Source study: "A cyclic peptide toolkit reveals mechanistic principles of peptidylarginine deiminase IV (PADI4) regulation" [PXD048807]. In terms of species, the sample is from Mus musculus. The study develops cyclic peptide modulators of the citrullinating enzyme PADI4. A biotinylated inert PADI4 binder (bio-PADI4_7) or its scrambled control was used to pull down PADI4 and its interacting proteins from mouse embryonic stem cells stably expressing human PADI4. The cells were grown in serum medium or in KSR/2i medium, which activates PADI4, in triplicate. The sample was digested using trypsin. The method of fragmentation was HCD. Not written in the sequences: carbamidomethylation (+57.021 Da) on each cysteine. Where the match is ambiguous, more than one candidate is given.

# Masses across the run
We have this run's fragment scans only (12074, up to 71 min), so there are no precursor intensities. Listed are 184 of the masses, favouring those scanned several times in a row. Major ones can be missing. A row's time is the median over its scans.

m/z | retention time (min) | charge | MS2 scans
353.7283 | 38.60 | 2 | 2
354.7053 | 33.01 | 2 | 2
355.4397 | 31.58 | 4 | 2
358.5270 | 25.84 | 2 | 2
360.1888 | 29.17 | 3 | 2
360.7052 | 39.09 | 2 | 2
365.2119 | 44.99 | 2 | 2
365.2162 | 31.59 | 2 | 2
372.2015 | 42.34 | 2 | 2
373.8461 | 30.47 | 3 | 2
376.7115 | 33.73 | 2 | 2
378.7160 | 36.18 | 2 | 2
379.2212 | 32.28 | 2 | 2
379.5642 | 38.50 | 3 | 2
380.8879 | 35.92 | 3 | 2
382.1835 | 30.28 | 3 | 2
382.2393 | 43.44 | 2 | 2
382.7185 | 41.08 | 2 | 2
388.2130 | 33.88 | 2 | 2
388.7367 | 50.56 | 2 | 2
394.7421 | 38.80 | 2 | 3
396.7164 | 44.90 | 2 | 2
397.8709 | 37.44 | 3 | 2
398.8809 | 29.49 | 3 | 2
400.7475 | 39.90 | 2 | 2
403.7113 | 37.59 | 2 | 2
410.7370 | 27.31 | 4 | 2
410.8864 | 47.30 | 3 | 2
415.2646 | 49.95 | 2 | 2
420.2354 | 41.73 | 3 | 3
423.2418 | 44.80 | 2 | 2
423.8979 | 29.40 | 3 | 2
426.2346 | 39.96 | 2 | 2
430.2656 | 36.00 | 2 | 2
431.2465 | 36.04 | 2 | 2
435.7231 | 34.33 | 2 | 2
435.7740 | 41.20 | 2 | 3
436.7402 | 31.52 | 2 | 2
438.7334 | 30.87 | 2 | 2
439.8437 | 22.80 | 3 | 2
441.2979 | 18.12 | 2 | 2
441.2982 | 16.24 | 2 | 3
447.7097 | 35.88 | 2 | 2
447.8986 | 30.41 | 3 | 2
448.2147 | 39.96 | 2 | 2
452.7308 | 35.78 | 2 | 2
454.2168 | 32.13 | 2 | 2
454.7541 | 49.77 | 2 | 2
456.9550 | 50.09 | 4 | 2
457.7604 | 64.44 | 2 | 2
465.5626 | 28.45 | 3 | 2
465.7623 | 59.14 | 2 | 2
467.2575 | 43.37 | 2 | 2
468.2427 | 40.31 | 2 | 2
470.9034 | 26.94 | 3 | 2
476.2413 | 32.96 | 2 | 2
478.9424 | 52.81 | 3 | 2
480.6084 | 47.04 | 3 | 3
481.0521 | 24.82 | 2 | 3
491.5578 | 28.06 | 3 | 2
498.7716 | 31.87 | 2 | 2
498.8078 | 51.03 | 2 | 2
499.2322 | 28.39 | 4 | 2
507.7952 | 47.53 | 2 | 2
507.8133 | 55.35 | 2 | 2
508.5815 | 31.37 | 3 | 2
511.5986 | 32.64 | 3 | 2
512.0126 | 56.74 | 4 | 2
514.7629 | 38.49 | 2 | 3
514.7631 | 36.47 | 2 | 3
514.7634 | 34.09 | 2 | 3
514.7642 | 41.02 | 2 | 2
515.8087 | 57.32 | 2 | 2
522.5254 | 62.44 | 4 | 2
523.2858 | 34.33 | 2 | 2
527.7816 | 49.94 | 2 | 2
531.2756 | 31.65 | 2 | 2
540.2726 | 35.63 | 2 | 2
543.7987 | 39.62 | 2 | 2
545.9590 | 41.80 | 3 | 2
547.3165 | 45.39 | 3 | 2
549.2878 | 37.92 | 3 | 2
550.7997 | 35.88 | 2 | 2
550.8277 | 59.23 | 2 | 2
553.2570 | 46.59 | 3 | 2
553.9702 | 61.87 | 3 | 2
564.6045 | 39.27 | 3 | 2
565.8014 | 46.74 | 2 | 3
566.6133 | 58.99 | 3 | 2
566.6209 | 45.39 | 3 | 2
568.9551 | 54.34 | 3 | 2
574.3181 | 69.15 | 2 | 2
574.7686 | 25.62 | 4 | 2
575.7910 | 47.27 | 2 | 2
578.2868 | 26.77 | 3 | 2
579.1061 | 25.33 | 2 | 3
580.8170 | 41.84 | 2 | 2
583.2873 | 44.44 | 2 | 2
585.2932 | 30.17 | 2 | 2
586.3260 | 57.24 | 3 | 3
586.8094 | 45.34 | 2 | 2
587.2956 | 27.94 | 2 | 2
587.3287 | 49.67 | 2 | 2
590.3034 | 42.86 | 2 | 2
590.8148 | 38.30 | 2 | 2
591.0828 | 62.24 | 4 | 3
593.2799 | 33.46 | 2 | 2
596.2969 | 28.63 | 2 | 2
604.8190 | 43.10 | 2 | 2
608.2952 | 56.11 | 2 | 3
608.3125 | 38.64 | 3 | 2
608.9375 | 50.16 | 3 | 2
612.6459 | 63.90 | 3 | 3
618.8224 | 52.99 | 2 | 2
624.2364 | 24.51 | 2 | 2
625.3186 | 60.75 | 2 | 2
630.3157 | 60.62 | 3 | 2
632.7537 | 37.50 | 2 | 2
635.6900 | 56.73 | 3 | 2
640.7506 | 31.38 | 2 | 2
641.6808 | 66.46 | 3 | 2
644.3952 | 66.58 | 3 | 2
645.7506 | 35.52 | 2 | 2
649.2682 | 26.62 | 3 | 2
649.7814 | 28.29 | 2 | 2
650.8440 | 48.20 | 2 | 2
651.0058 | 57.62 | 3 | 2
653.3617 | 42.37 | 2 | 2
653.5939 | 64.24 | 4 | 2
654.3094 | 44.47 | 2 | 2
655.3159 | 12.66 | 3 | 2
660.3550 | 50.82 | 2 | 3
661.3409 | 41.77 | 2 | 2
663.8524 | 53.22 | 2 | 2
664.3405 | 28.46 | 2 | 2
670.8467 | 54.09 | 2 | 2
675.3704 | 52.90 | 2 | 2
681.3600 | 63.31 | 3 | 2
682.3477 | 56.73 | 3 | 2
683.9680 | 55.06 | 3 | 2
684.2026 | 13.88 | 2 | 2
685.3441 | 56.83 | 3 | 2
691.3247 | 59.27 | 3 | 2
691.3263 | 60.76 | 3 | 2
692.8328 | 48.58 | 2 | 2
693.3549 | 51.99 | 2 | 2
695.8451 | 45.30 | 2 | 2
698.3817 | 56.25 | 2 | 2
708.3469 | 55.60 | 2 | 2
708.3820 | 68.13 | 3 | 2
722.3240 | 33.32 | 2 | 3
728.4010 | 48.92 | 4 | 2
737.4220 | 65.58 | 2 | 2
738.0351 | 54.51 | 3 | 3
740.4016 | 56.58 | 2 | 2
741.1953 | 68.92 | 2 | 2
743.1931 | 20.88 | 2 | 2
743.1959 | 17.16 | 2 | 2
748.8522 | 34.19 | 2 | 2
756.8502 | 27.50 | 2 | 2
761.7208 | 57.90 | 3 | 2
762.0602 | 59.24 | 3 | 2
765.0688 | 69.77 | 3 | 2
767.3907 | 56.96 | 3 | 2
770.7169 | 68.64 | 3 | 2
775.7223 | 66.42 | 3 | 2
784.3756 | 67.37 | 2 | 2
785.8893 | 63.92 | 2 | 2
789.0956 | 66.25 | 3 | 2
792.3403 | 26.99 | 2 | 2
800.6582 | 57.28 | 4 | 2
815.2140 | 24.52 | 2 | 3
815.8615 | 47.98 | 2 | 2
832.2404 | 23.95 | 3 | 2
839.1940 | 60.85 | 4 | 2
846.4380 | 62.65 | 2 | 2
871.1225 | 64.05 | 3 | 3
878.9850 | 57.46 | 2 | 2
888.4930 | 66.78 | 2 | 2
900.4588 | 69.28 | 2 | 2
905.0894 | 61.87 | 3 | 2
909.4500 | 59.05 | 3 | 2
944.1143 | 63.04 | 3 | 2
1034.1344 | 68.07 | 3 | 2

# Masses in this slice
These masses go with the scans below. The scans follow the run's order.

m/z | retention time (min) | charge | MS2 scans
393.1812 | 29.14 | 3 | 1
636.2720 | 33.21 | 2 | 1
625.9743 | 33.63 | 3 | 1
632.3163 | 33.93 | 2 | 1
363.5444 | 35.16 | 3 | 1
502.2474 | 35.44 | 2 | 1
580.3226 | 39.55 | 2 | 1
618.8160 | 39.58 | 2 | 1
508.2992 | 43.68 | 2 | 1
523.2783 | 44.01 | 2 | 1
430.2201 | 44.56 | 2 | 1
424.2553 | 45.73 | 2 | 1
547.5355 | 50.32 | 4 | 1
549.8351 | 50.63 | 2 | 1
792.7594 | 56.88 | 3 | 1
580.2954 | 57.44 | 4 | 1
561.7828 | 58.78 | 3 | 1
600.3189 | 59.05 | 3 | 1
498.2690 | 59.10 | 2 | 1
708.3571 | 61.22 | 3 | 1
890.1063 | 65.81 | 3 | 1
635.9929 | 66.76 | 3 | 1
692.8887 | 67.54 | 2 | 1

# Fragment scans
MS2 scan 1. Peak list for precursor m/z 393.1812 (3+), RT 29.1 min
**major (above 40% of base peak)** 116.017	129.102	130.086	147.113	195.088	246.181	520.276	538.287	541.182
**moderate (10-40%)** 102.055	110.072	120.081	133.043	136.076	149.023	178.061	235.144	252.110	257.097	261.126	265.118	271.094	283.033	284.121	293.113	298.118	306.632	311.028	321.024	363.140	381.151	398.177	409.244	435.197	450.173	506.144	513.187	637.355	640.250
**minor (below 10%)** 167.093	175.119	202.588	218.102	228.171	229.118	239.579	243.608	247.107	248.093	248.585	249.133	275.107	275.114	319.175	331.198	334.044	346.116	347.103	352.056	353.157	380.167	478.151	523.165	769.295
Ranked matches:
1) GHGECVEYVK (confidence 99%)
Peak labels:
102.055 imm(E)
110.072 imm(H)
129.102 y1-H2O
130.086 y1-NH3
133.043 imm(C(cam))
136.076 imm(Y)
147.113 y1
167.093 a2
195.088 b2
228.171 y2-H2O
229.118 internal VE
246.181 y2
252.110 b3
265.118 internal EY-CO
271.094 b5++
293.113 internal EY
347.103 internal GEC
353.157 a4
363.140 b4-H2O
381.151 b4
409.244 y3
513.187 a5
520.276 y4-H2O
538.287 y4
541.182 b5
637.355 y5
640.250 b6
769.295 b7

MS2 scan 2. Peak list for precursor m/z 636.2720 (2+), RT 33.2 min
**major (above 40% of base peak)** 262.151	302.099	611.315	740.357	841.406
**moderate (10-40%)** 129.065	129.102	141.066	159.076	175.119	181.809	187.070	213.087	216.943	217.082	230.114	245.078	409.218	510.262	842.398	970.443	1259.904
Ranked matches:
1) ADDETETTFSR (confidence 99%)
Peak labels:
159.076 a2
175.119 y1
187.070 b2
217.082 internal DE-CO
245.078 internal DE
262.151 y2
302.099 b3
409.218 y3
510.262 y4
611.315 y5
740.357 y6
841.406 y7
970.443 y8

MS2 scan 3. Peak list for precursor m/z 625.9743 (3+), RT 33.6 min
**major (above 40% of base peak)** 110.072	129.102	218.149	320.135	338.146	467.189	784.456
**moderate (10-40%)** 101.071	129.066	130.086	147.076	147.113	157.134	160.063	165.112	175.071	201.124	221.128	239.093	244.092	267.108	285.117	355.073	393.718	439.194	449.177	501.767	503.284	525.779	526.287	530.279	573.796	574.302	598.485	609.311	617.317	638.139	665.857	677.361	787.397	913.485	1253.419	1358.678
Ranked matches:
1) SSQGDALASGPVETGPM[Oxidation]KK (confidence 99%)
Peak labels:
101.071 imm(Q)
129.102 y1-H2O
130.086 y1-NH3
147.076 a2
147.113 y1
175.071 b2
244.092 internal GDA
285.117 b3-H2O
501.767 y9++
530.279 y10++
573.796 y11++
574.302 y11++ iso1
609.311 y12++
665.857 y13++
677.361 y6
787.397 y16++

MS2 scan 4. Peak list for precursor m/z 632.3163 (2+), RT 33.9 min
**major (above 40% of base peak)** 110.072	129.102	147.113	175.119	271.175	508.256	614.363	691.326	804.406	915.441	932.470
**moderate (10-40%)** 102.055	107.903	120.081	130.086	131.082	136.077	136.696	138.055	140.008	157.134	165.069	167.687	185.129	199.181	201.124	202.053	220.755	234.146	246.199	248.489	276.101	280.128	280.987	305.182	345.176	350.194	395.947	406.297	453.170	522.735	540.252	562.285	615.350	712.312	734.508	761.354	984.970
Ranked matches:
1) LAM[Oxidation]QLEEQASK (confidence 99%)
Peak labels:
102.055 imm(E)
129.102 y1-H2O
130.086 y1-NH3
147.113 y1
157.134 a2
185.129 b2
234.146 y2
305.182 y3
508.256 y9-CH4SO++
540.252 y9++
562.285 y5
691.326 y6
804.406 y7
915.441 y8-NH3
932.470 y8

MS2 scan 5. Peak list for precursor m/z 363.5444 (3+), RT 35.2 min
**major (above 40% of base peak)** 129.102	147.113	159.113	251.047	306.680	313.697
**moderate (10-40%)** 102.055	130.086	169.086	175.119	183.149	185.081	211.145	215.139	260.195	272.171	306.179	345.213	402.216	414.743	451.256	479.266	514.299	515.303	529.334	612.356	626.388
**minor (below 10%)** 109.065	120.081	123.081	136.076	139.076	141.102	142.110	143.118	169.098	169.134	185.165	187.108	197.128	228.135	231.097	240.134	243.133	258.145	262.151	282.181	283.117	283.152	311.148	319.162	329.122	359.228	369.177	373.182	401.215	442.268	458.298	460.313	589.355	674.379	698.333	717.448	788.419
Ranked matches:
1) LEEKESLLK (confidence 99%)
Peak labels:
102.055 imm(E)
129.102 y1-H2O
130.086 y1-NH3
147.113 y1
215.139 a2
243.133 b2
260.195 y2
359.228 y6++
414.743 y7-H2O++
460.313 y4
479.266 y8-H2O++
589.355 y5
698.333 b6-H2O
717.448 y6

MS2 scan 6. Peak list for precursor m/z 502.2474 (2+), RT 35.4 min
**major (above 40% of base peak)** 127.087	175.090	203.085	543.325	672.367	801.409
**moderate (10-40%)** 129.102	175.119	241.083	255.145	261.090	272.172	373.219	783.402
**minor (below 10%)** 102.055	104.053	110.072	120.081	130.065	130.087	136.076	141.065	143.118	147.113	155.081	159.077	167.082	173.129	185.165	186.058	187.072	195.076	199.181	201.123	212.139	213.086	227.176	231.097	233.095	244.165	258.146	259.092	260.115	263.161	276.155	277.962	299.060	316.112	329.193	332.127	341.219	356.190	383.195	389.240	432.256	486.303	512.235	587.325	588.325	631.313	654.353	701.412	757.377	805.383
Ranked matches:
1) AMEEGLTPR (confidence 99%)
Peak labels:
102.055 imm(E)
104.053 imm(M)
159.077 internal EG-CO
175.090 a2
175.119 y1
187.072 internal EG
203.085 b2
231.097 internal EE-CO
233.095 internal ME-CO
241.083 internal EE-H2O
255.145 y2-NH3
259.092 internal EE
261.090 internal ME
263.161 y5-H2O++
272.172 y2
316.112 internal EEG
332.127 b3
356.190 y3-NH3
373.219 y3
486.303 y4
543.325 y5
654.353 y6-H2O
672.367 y6
783.402 y7-H2O
801.409 y7

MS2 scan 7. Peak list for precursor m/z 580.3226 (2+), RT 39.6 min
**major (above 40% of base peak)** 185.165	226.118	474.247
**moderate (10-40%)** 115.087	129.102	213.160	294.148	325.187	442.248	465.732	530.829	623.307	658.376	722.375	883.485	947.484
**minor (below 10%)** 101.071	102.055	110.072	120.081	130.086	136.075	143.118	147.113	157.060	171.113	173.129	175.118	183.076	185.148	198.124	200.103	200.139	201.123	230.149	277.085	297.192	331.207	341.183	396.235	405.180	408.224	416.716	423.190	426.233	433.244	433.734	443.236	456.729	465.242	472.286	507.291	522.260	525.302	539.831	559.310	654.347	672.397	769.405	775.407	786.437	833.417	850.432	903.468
Ranked matches:
1) VIPQVTVEM[Oxidation]K (confidence 99%)
Peak labels:
101.071 imm(Q)
102.055 imm(E)
129.102 y1-H2O
130.086 y1-NH3
147.113 y1
173.129 internal VT-CO
185.165 a2
198.124 internal PQ-CO
201.123 internal VT
213.160 b2
226.118 internal PQ
230.149 y2-CH4SO
277.085 internal EM[Oxidation]
294.148 y2
325.187 internal PQV
405.180 y3-H2O
416.716 y7-H2O++
423.190 y3
426.233 internal PQVT
442.248 y8-CH4SO++
465.242 y8-H2O++
465.732 y8-NH3++
474.247 y8++
522.260 y4
525.302 internal PQVTV
559.310 y5-CH4SO
623.307 y5
654.347 internal PQVTVE
658.376 y6-CH4SO
722.375 y6
786.437 y7-CH4SO
850.432 y7
883.485 y8-CH4SO
947.484 y8

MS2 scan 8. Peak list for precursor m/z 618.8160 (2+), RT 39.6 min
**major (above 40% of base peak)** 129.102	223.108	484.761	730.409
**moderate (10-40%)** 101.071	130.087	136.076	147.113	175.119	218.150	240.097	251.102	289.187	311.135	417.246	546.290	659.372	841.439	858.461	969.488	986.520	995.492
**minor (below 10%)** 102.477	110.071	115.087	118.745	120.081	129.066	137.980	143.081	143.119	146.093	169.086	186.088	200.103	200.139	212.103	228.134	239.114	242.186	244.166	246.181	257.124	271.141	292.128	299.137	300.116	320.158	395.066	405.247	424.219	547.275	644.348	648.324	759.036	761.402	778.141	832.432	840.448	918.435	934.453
Ranked matches:
1) SYQQALEGAAAK (confidence 99%)
Peak labels:
101.071 imm(Q)
115.087 internal AA-CO
129.066 internal GA
129.102 y1-H2O
130.087 y1-NH3
136.076 imm(Y)
143.081 internal AA
147.113 y1
200.103 internal QA
200.139 y2-H2O
218.150 y2
223.108 a2
251.102 b2
257.124 internal QQ
271.141 internal GAAA
289.187 y3
292.128 internal YQ
417.246 y5
484.761 y10-H2O++
546.290 y6
659.372 y7
730.409 y8
841.439 y9-NH3
858.461 y9
986.520 y10

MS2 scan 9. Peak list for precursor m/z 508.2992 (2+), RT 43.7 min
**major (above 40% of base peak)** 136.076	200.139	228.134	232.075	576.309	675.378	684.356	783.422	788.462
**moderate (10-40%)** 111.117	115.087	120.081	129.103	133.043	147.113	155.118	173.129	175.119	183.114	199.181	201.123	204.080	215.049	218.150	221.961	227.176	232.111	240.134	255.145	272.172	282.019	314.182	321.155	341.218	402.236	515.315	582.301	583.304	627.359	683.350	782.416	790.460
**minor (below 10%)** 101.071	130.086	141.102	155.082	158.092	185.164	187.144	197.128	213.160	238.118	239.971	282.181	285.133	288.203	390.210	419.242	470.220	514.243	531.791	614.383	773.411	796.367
Ranked matches:
1) NLLVSVQSR (confidence 99%)
Peak labels:
101.071 imm(Q)
158.092 y1-NH3
175.119 y1
200.139 a2
228.134 b2
341.218 b3
390.210 y3
576.309 y5
675.378 y6
788.462 y7

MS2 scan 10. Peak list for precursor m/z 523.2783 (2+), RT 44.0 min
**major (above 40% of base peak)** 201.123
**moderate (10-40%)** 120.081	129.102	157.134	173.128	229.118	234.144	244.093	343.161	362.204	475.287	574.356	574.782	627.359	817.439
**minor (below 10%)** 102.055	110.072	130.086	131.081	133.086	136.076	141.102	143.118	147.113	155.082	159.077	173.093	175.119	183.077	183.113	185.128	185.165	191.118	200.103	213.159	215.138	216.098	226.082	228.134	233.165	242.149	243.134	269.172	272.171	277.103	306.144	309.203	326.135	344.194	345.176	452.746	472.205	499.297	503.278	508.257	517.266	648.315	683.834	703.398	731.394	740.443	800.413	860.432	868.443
Ranked matches:
1) DLNEVLQSK (confidence 99%)
Peak labels:
102.055 imm(E)
129.102 y1-H2O
130.086 y1-NH3
147.113 y1
185.165 internal VL-CO
201.123 a2
213.159 internal VL
216.098 internal QS
226.082 internal NE-H2O
228.134 internal LN
229.118 b2
234.144 y2
242.149 internal LQ
244.093 internal NE
326.135 b3-NH3
343.161 b3
344.194 y3-H2O
345.176 y3-NH3
362.204 y3
472.205 b4
475.287 y4
574.356 y5
703.398 y6
800.413 y7-NH3
817.439 y7

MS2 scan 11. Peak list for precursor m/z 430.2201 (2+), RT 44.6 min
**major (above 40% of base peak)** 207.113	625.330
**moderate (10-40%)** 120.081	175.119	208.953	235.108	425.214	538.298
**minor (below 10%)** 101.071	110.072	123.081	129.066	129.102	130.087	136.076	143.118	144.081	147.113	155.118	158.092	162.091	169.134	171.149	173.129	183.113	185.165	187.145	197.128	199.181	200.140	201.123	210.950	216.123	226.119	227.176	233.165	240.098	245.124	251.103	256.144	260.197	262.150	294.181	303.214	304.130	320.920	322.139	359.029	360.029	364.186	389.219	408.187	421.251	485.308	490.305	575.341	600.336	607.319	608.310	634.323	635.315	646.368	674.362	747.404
Ranked matches:
1) SFSLYSR (confidence 99%)
Peak labels:
120.081 imm(F)
136.076 imm(Y)
158.092 y1-NH3
173.129 internal SL-CO
175.119 y1
183.113 internal SL-H2O
201.123 internal SL
207.113 a2
235.108 b2
245.124 y2-NH3
251.103 internal YS
262.150 y2
304.130 b3-H2O
322.139 b3
364.186 internal SLY
408.187 y3-NH3
425.214 y3
538.298 y4
607.319 y5-H2O
625.330 y5

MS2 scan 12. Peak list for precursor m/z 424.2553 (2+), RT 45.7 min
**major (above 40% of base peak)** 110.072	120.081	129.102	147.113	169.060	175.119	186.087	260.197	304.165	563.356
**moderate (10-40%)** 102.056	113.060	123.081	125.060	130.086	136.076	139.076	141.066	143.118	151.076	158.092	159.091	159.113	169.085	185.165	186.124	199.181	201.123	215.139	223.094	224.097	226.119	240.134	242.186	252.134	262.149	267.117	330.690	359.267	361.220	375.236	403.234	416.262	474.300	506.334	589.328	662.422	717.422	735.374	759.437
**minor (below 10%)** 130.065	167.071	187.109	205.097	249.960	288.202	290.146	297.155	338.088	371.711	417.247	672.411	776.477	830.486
Ranked matches:
1) ANVGFVIK (confidence 99%)
Peak labels:
120.081 imm(F)
129.102 y1-H2O
130.086 y1-NH3
147.113 y1
158.092 a2
169.060 b2-NH3
186.087 b2
242.186 y2-H2O
260.197 y2
304.165 internal VGF
359.267 y3
403.234 internal VGFV
417.247 internal GFVI
506.334 y4
563.356 y5
662.422 y6
759.437 y7-NH3
Probable co-eluting peptide: ILEEENHIKDVLSR (4+, m/z 424.48): y1 175.119, y2 262.149, y3 375.236, y4 474.300, y5 589.328, y6 717.422

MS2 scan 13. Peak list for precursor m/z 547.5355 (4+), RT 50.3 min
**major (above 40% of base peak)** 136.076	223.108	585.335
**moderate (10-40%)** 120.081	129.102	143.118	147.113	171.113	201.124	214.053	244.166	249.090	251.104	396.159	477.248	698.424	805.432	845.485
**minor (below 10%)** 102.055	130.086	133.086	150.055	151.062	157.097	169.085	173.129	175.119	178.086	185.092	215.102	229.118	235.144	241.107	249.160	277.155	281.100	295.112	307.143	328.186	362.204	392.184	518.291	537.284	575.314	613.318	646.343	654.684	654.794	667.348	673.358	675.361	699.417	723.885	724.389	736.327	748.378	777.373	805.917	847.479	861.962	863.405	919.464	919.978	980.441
Ranked matches:
1) SYVDLYLKDKVDETGNSLK (confidence 99%)
Peak labels:
102.055 imm(E)
129.102 y1-H2O
130.086 y1-NH3
136.076 imm(Y)
147.113 y1
223.108 a2
251.104 b2
328.186 internal VDL
518.291 y5
537.284 y14+++
613.318 b10++
646.343 y17+++
667.348 y12++
723.885 y13++
724.389 y13++ iso1
748.378 y7
805.432 y14++
861.962 y15++
863.405 y8
919.464 y16++

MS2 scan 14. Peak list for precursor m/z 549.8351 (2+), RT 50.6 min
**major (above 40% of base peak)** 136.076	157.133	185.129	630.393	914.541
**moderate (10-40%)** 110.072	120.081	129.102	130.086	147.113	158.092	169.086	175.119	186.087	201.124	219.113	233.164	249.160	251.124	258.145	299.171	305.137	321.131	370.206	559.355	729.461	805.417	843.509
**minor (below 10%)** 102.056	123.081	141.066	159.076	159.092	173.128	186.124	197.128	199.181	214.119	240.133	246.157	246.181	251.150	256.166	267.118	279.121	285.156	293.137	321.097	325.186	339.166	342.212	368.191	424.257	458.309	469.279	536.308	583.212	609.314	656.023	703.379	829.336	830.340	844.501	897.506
Ranked matches:
1) ALANVATVLAR (confidence 99%)
Peak labels:
157.133 a2
158.092 y1-NH3
173.128 internal TV-CO
175.119 y1
185.129 b2
186.087 internal AN
186.124 internal NV-CO
201.124 internal TV
214.119 internal NV
246.157 y2
256.166 b3
285.156 internal ANV
299.171 internal LAN
342.212 y3-NH3
370.206 b4
458.309 y4
469.279 b5
559.355 y5
630.393 y6
729.461 y7
843.509 y8
897.506 y9-NH3
914.541 y9

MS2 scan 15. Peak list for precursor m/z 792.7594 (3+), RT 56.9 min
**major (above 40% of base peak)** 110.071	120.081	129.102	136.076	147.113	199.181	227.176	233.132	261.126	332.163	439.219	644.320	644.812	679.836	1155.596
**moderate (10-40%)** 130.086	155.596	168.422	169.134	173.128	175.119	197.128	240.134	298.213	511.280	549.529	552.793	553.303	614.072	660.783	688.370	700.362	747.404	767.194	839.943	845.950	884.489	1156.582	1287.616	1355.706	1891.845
Ranked matches:
1) M[Oxidation]LALKDPVHTVSLQQFIYEK (confidence 90%)
Peak labels:
110.071 imm(H)
120.081 imm(F)
129.102 y1-H2O
130.086 y1-NH3
136.076 imm(Y)
147.113 y1
197.128 b2-CH4SO
233.132 a2
261.126 b2
298.213 internal LAL
332.163 b3
439.219 y3
511.280 b9++
552.793 b10-H2O++
688.370 b6
884.489 b8
1155.596 y9
1355.706 y11

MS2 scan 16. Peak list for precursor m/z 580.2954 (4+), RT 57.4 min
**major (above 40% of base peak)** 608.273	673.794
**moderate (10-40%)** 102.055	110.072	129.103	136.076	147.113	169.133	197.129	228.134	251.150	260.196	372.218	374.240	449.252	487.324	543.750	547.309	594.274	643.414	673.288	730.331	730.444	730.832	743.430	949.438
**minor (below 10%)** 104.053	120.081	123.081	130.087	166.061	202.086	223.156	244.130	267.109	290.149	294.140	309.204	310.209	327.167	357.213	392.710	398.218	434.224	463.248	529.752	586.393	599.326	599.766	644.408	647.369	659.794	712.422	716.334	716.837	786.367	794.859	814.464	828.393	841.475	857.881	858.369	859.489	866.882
Ranked matches:
1) TREGNDLYHEMIESGVINLK (confidence 90%)
Peak labels:
102.055 imm(E)
104.053 imm(M)
110.072 imm(H)
129.103 y1-H2O
130.087 y1-NH3
136.076 imm(Y)
147.113 y1
228.134 internal IN
244.130 internal SGV
260.196 y2
267.109 internal HE
357.213 y3-NH3
374.240 y3
487.324 y4
543.750 b9++
586.393 y5
599.766 b10-NH3++
608.273 b10++
643.414 y6
673.288 b6
673.794 b11++
730.331 b12++
730.444 y7
730.832 b12++ iso1
786.367 b7
794.859 b13++
841.475 y8-H2O
857.881 b15-H2O++
858.369 b15-NH3++
859.489 y8
866.882 b15++
949.438 b8

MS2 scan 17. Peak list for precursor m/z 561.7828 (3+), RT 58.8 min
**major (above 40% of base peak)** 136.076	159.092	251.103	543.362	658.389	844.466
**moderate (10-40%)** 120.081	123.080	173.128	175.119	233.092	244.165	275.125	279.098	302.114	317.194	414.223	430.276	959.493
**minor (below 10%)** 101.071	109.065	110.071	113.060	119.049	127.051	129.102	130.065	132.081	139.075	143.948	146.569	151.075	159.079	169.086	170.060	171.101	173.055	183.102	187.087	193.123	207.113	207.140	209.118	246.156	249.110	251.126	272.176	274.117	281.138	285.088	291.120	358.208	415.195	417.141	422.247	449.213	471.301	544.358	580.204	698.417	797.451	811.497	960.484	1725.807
Ranked matches: no confident match
Several fragments fit a peptide of similar m/z: YDWDLLAAR (2+, m/z 561.78): y1 175.119, y2 246.156, b2 279.098, y3 317.194, y4 430.276, y5 543.362, b4 580.204, y6 658.389, y7 844.466, y8 959.493

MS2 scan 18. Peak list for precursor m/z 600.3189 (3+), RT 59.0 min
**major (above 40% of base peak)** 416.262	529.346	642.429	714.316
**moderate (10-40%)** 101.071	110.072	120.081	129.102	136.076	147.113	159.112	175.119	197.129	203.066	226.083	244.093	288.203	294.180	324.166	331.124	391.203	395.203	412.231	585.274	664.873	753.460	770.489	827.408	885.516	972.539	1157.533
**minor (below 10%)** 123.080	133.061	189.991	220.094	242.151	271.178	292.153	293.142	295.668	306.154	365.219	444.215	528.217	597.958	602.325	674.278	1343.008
Ranked matches:
1) SVHAW[Trp->Kynurenin]EISDQLLQIR (confidence 90%)
Peak labels:
101.071 imm(Q)
110.072 imm(H)
159.112 a2
175.119 y1
203.066 internal SD
242.151 internal QL
244.093 internal DQ
271.178 y2-NH3
288.203 y2
293.142 b5++
306.154 b3-H2O
324.166 b3
331.124 internal SDQ
395.203 b4
416.262 y3
528.217 internal HAW[Trp->Kynurenin]E
529.346 y4
585.274 b5
642.429 y5
714.316 b6
753.460 y6-NH3
770.489 y6
827.408 b7
885.516 y7
972.539 y8
1157.533 b10

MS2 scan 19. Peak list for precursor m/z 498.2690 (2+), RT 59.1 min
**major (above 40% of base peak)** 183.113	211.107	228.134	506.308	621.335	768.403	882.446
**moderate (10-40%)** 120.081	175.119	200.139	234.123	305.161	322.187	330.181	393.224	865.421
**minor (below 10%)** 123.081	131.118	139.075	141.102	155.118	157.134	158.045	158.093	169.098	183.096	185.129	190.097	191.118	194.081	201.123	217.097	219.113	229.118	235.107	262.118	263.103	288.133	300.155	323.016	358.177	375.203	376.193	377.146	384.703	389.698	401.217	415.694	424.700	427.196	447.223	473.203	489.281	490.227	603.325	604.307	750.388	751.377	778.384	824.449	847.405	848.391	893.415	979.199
Ranked matches:
1) DFLGGLAFR (confidence 99%)
Peak labels:
120.081 imm(F)
158.093 y1-NH3
175.119 y1
228.134 internal LGG
235.107 a2
263.103 b2
305.161 y2-NH3
322.187 y2
358.177 b3-H2O
375.203 internal FLGG
393.224 y3
489.281 y4-NH3
490.227 b5
506.308 y4

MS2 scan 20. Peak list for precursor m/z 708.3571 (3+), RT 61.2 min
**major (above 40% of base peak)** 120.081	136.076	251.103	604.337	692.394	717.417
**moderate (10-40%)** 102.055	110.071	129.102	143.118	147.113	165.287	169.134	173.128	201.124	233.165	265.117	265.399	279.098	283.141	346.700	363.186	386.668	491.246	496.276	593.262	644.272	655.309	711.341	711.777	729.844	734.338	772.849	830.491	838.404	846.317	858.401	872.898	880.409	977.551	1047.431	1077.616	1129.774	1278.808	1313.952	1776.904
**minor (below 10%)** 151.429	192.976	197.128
Ranked matches:
1) AATGNTSEGEEVFLLIQSEK (confidence 90%)
Peak labels:
102.055 imm(E)
120.081 imm(F)
129.102 y1-H2O
147.113 y1
283.141 b4-H2O
363.186 y3
491.246 y4
604.337 y5
717.417 y6
830.491 y7
977.551 y8
1047.431 b11

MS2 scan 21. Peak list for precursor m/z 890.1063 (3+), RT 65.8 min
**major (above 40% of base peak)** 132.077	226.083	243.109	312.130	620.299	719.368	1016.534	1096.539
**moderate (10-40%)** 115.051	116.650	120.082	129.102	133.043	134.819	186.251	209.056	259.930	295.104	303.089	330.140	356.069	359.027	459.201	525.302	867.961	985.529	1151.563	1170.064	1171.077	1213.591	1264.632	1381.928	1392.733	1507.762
Ranked matches:
1) NQSFCPTVNLDKLW[Dioxidation]TLVSEQTR (confidence 85%)
2) other (confidence 15%)
Peak labels:
120.082 imm(F)
133.043 imm(C(cam))
226.083 b2-NH3
243.109 b2
312.130 b3-H2O
330.140 b3
459.201 b4-H2O
525.302 internal PTVNL
620.299 y5
719.368 y6
867.961 y14++
1016.534 y17++
1096.539 y18++
1151.563 y9
1170.064 y19++
1213.591 y20++
1264.632 y10
1392.733 y11
1507.762 y12

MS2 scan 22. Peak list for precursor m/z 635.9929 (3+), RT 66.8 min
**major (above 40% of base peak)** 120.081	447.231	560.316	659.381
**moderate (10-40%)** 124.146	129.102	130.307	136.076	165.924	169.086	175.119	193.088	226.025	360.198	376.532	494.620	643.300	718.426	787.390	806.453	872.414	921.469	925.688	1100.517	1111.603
Ranked matches:
1) KDDNGIGTAIDFVLSNAR (confidence 99%)
Peak labels:
120.081 imm(F)
175.119 y1
360.198 y3
447.231 y4
560.316 y5
643.300 b6
659.381 y6
806.453 y7
872.414 b9
921.469 y8
1100.517 b11

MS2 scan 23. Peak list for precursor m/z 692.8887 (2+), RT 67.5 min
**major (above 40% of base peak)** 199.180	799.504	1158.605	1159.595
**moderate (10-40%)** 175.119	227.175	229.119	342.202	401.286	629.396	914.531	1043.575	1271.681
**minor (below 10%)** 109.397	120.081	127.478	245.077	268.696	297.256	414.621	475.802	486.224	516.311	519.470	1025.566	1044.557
Ranked matches:
1) ILDEDGLLDLIR (confidence 99%)
Peak labels:
175.119 y1
199.180 a2
227.175 b2
229.119 internal LD
245.077 internal DE
342.202 b3
401.286 y3
516.311 y4
629.396 y5
799.504 y7
914.531 y8
1025.566 y9-H2O
1043.575 y9
1158.605 y10
1271.681 y11

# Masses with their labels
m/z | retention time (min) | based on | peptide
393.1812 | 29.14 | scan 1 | GHGECVEYVK
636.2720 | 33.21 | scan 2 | ADDETETTFSR
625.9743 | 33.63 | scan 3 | SSQGDALASGPVETGPM[Oxidation]KK
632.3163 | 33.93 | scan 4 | LAM[Oxidation]QLEEQASK
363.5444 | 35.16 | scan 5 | LEEKESLLK
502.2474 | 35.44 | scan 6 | AMEEGLTPR
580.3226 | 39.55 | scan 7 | VIPQVTVEM[Oxidation]K
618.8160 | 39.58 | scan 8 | SYQQALEGAAAK
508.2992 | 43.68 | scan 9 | NLLVSVQSR
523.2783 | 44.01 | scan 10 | DLNEVLQSK
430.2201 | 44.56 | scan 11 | SFSLYSR
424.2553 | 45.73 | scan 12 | ANVGFVIK
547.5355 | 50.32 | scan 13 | SYVDLYLKDKVDETGNSLK
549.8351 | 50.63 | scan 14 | ALANVATVLAR
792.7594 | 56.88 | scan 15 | M[Oxidation]LALKDPVHTVSLQQFIYEK
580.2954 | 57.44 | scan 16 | TREGNDLYHEMIESGVINLK
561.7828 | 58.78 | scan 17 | unlabelled
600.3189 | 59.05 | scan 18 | SVHAW[Trp->Kynurenin]EISDQLLQIR
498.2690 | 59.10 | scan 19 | DFLGGLAFR
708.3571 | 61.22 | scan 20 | AATGNTSEGEEVFLLIQSEK
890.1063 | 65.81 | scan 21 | NQSFCPTVNLDKLW[Dioxidation]TLVSEQTR
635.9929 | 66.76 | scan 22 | KDDNGIGTAIDFVLSNAR
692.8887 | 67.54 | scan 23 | ILDEDGLLDLIR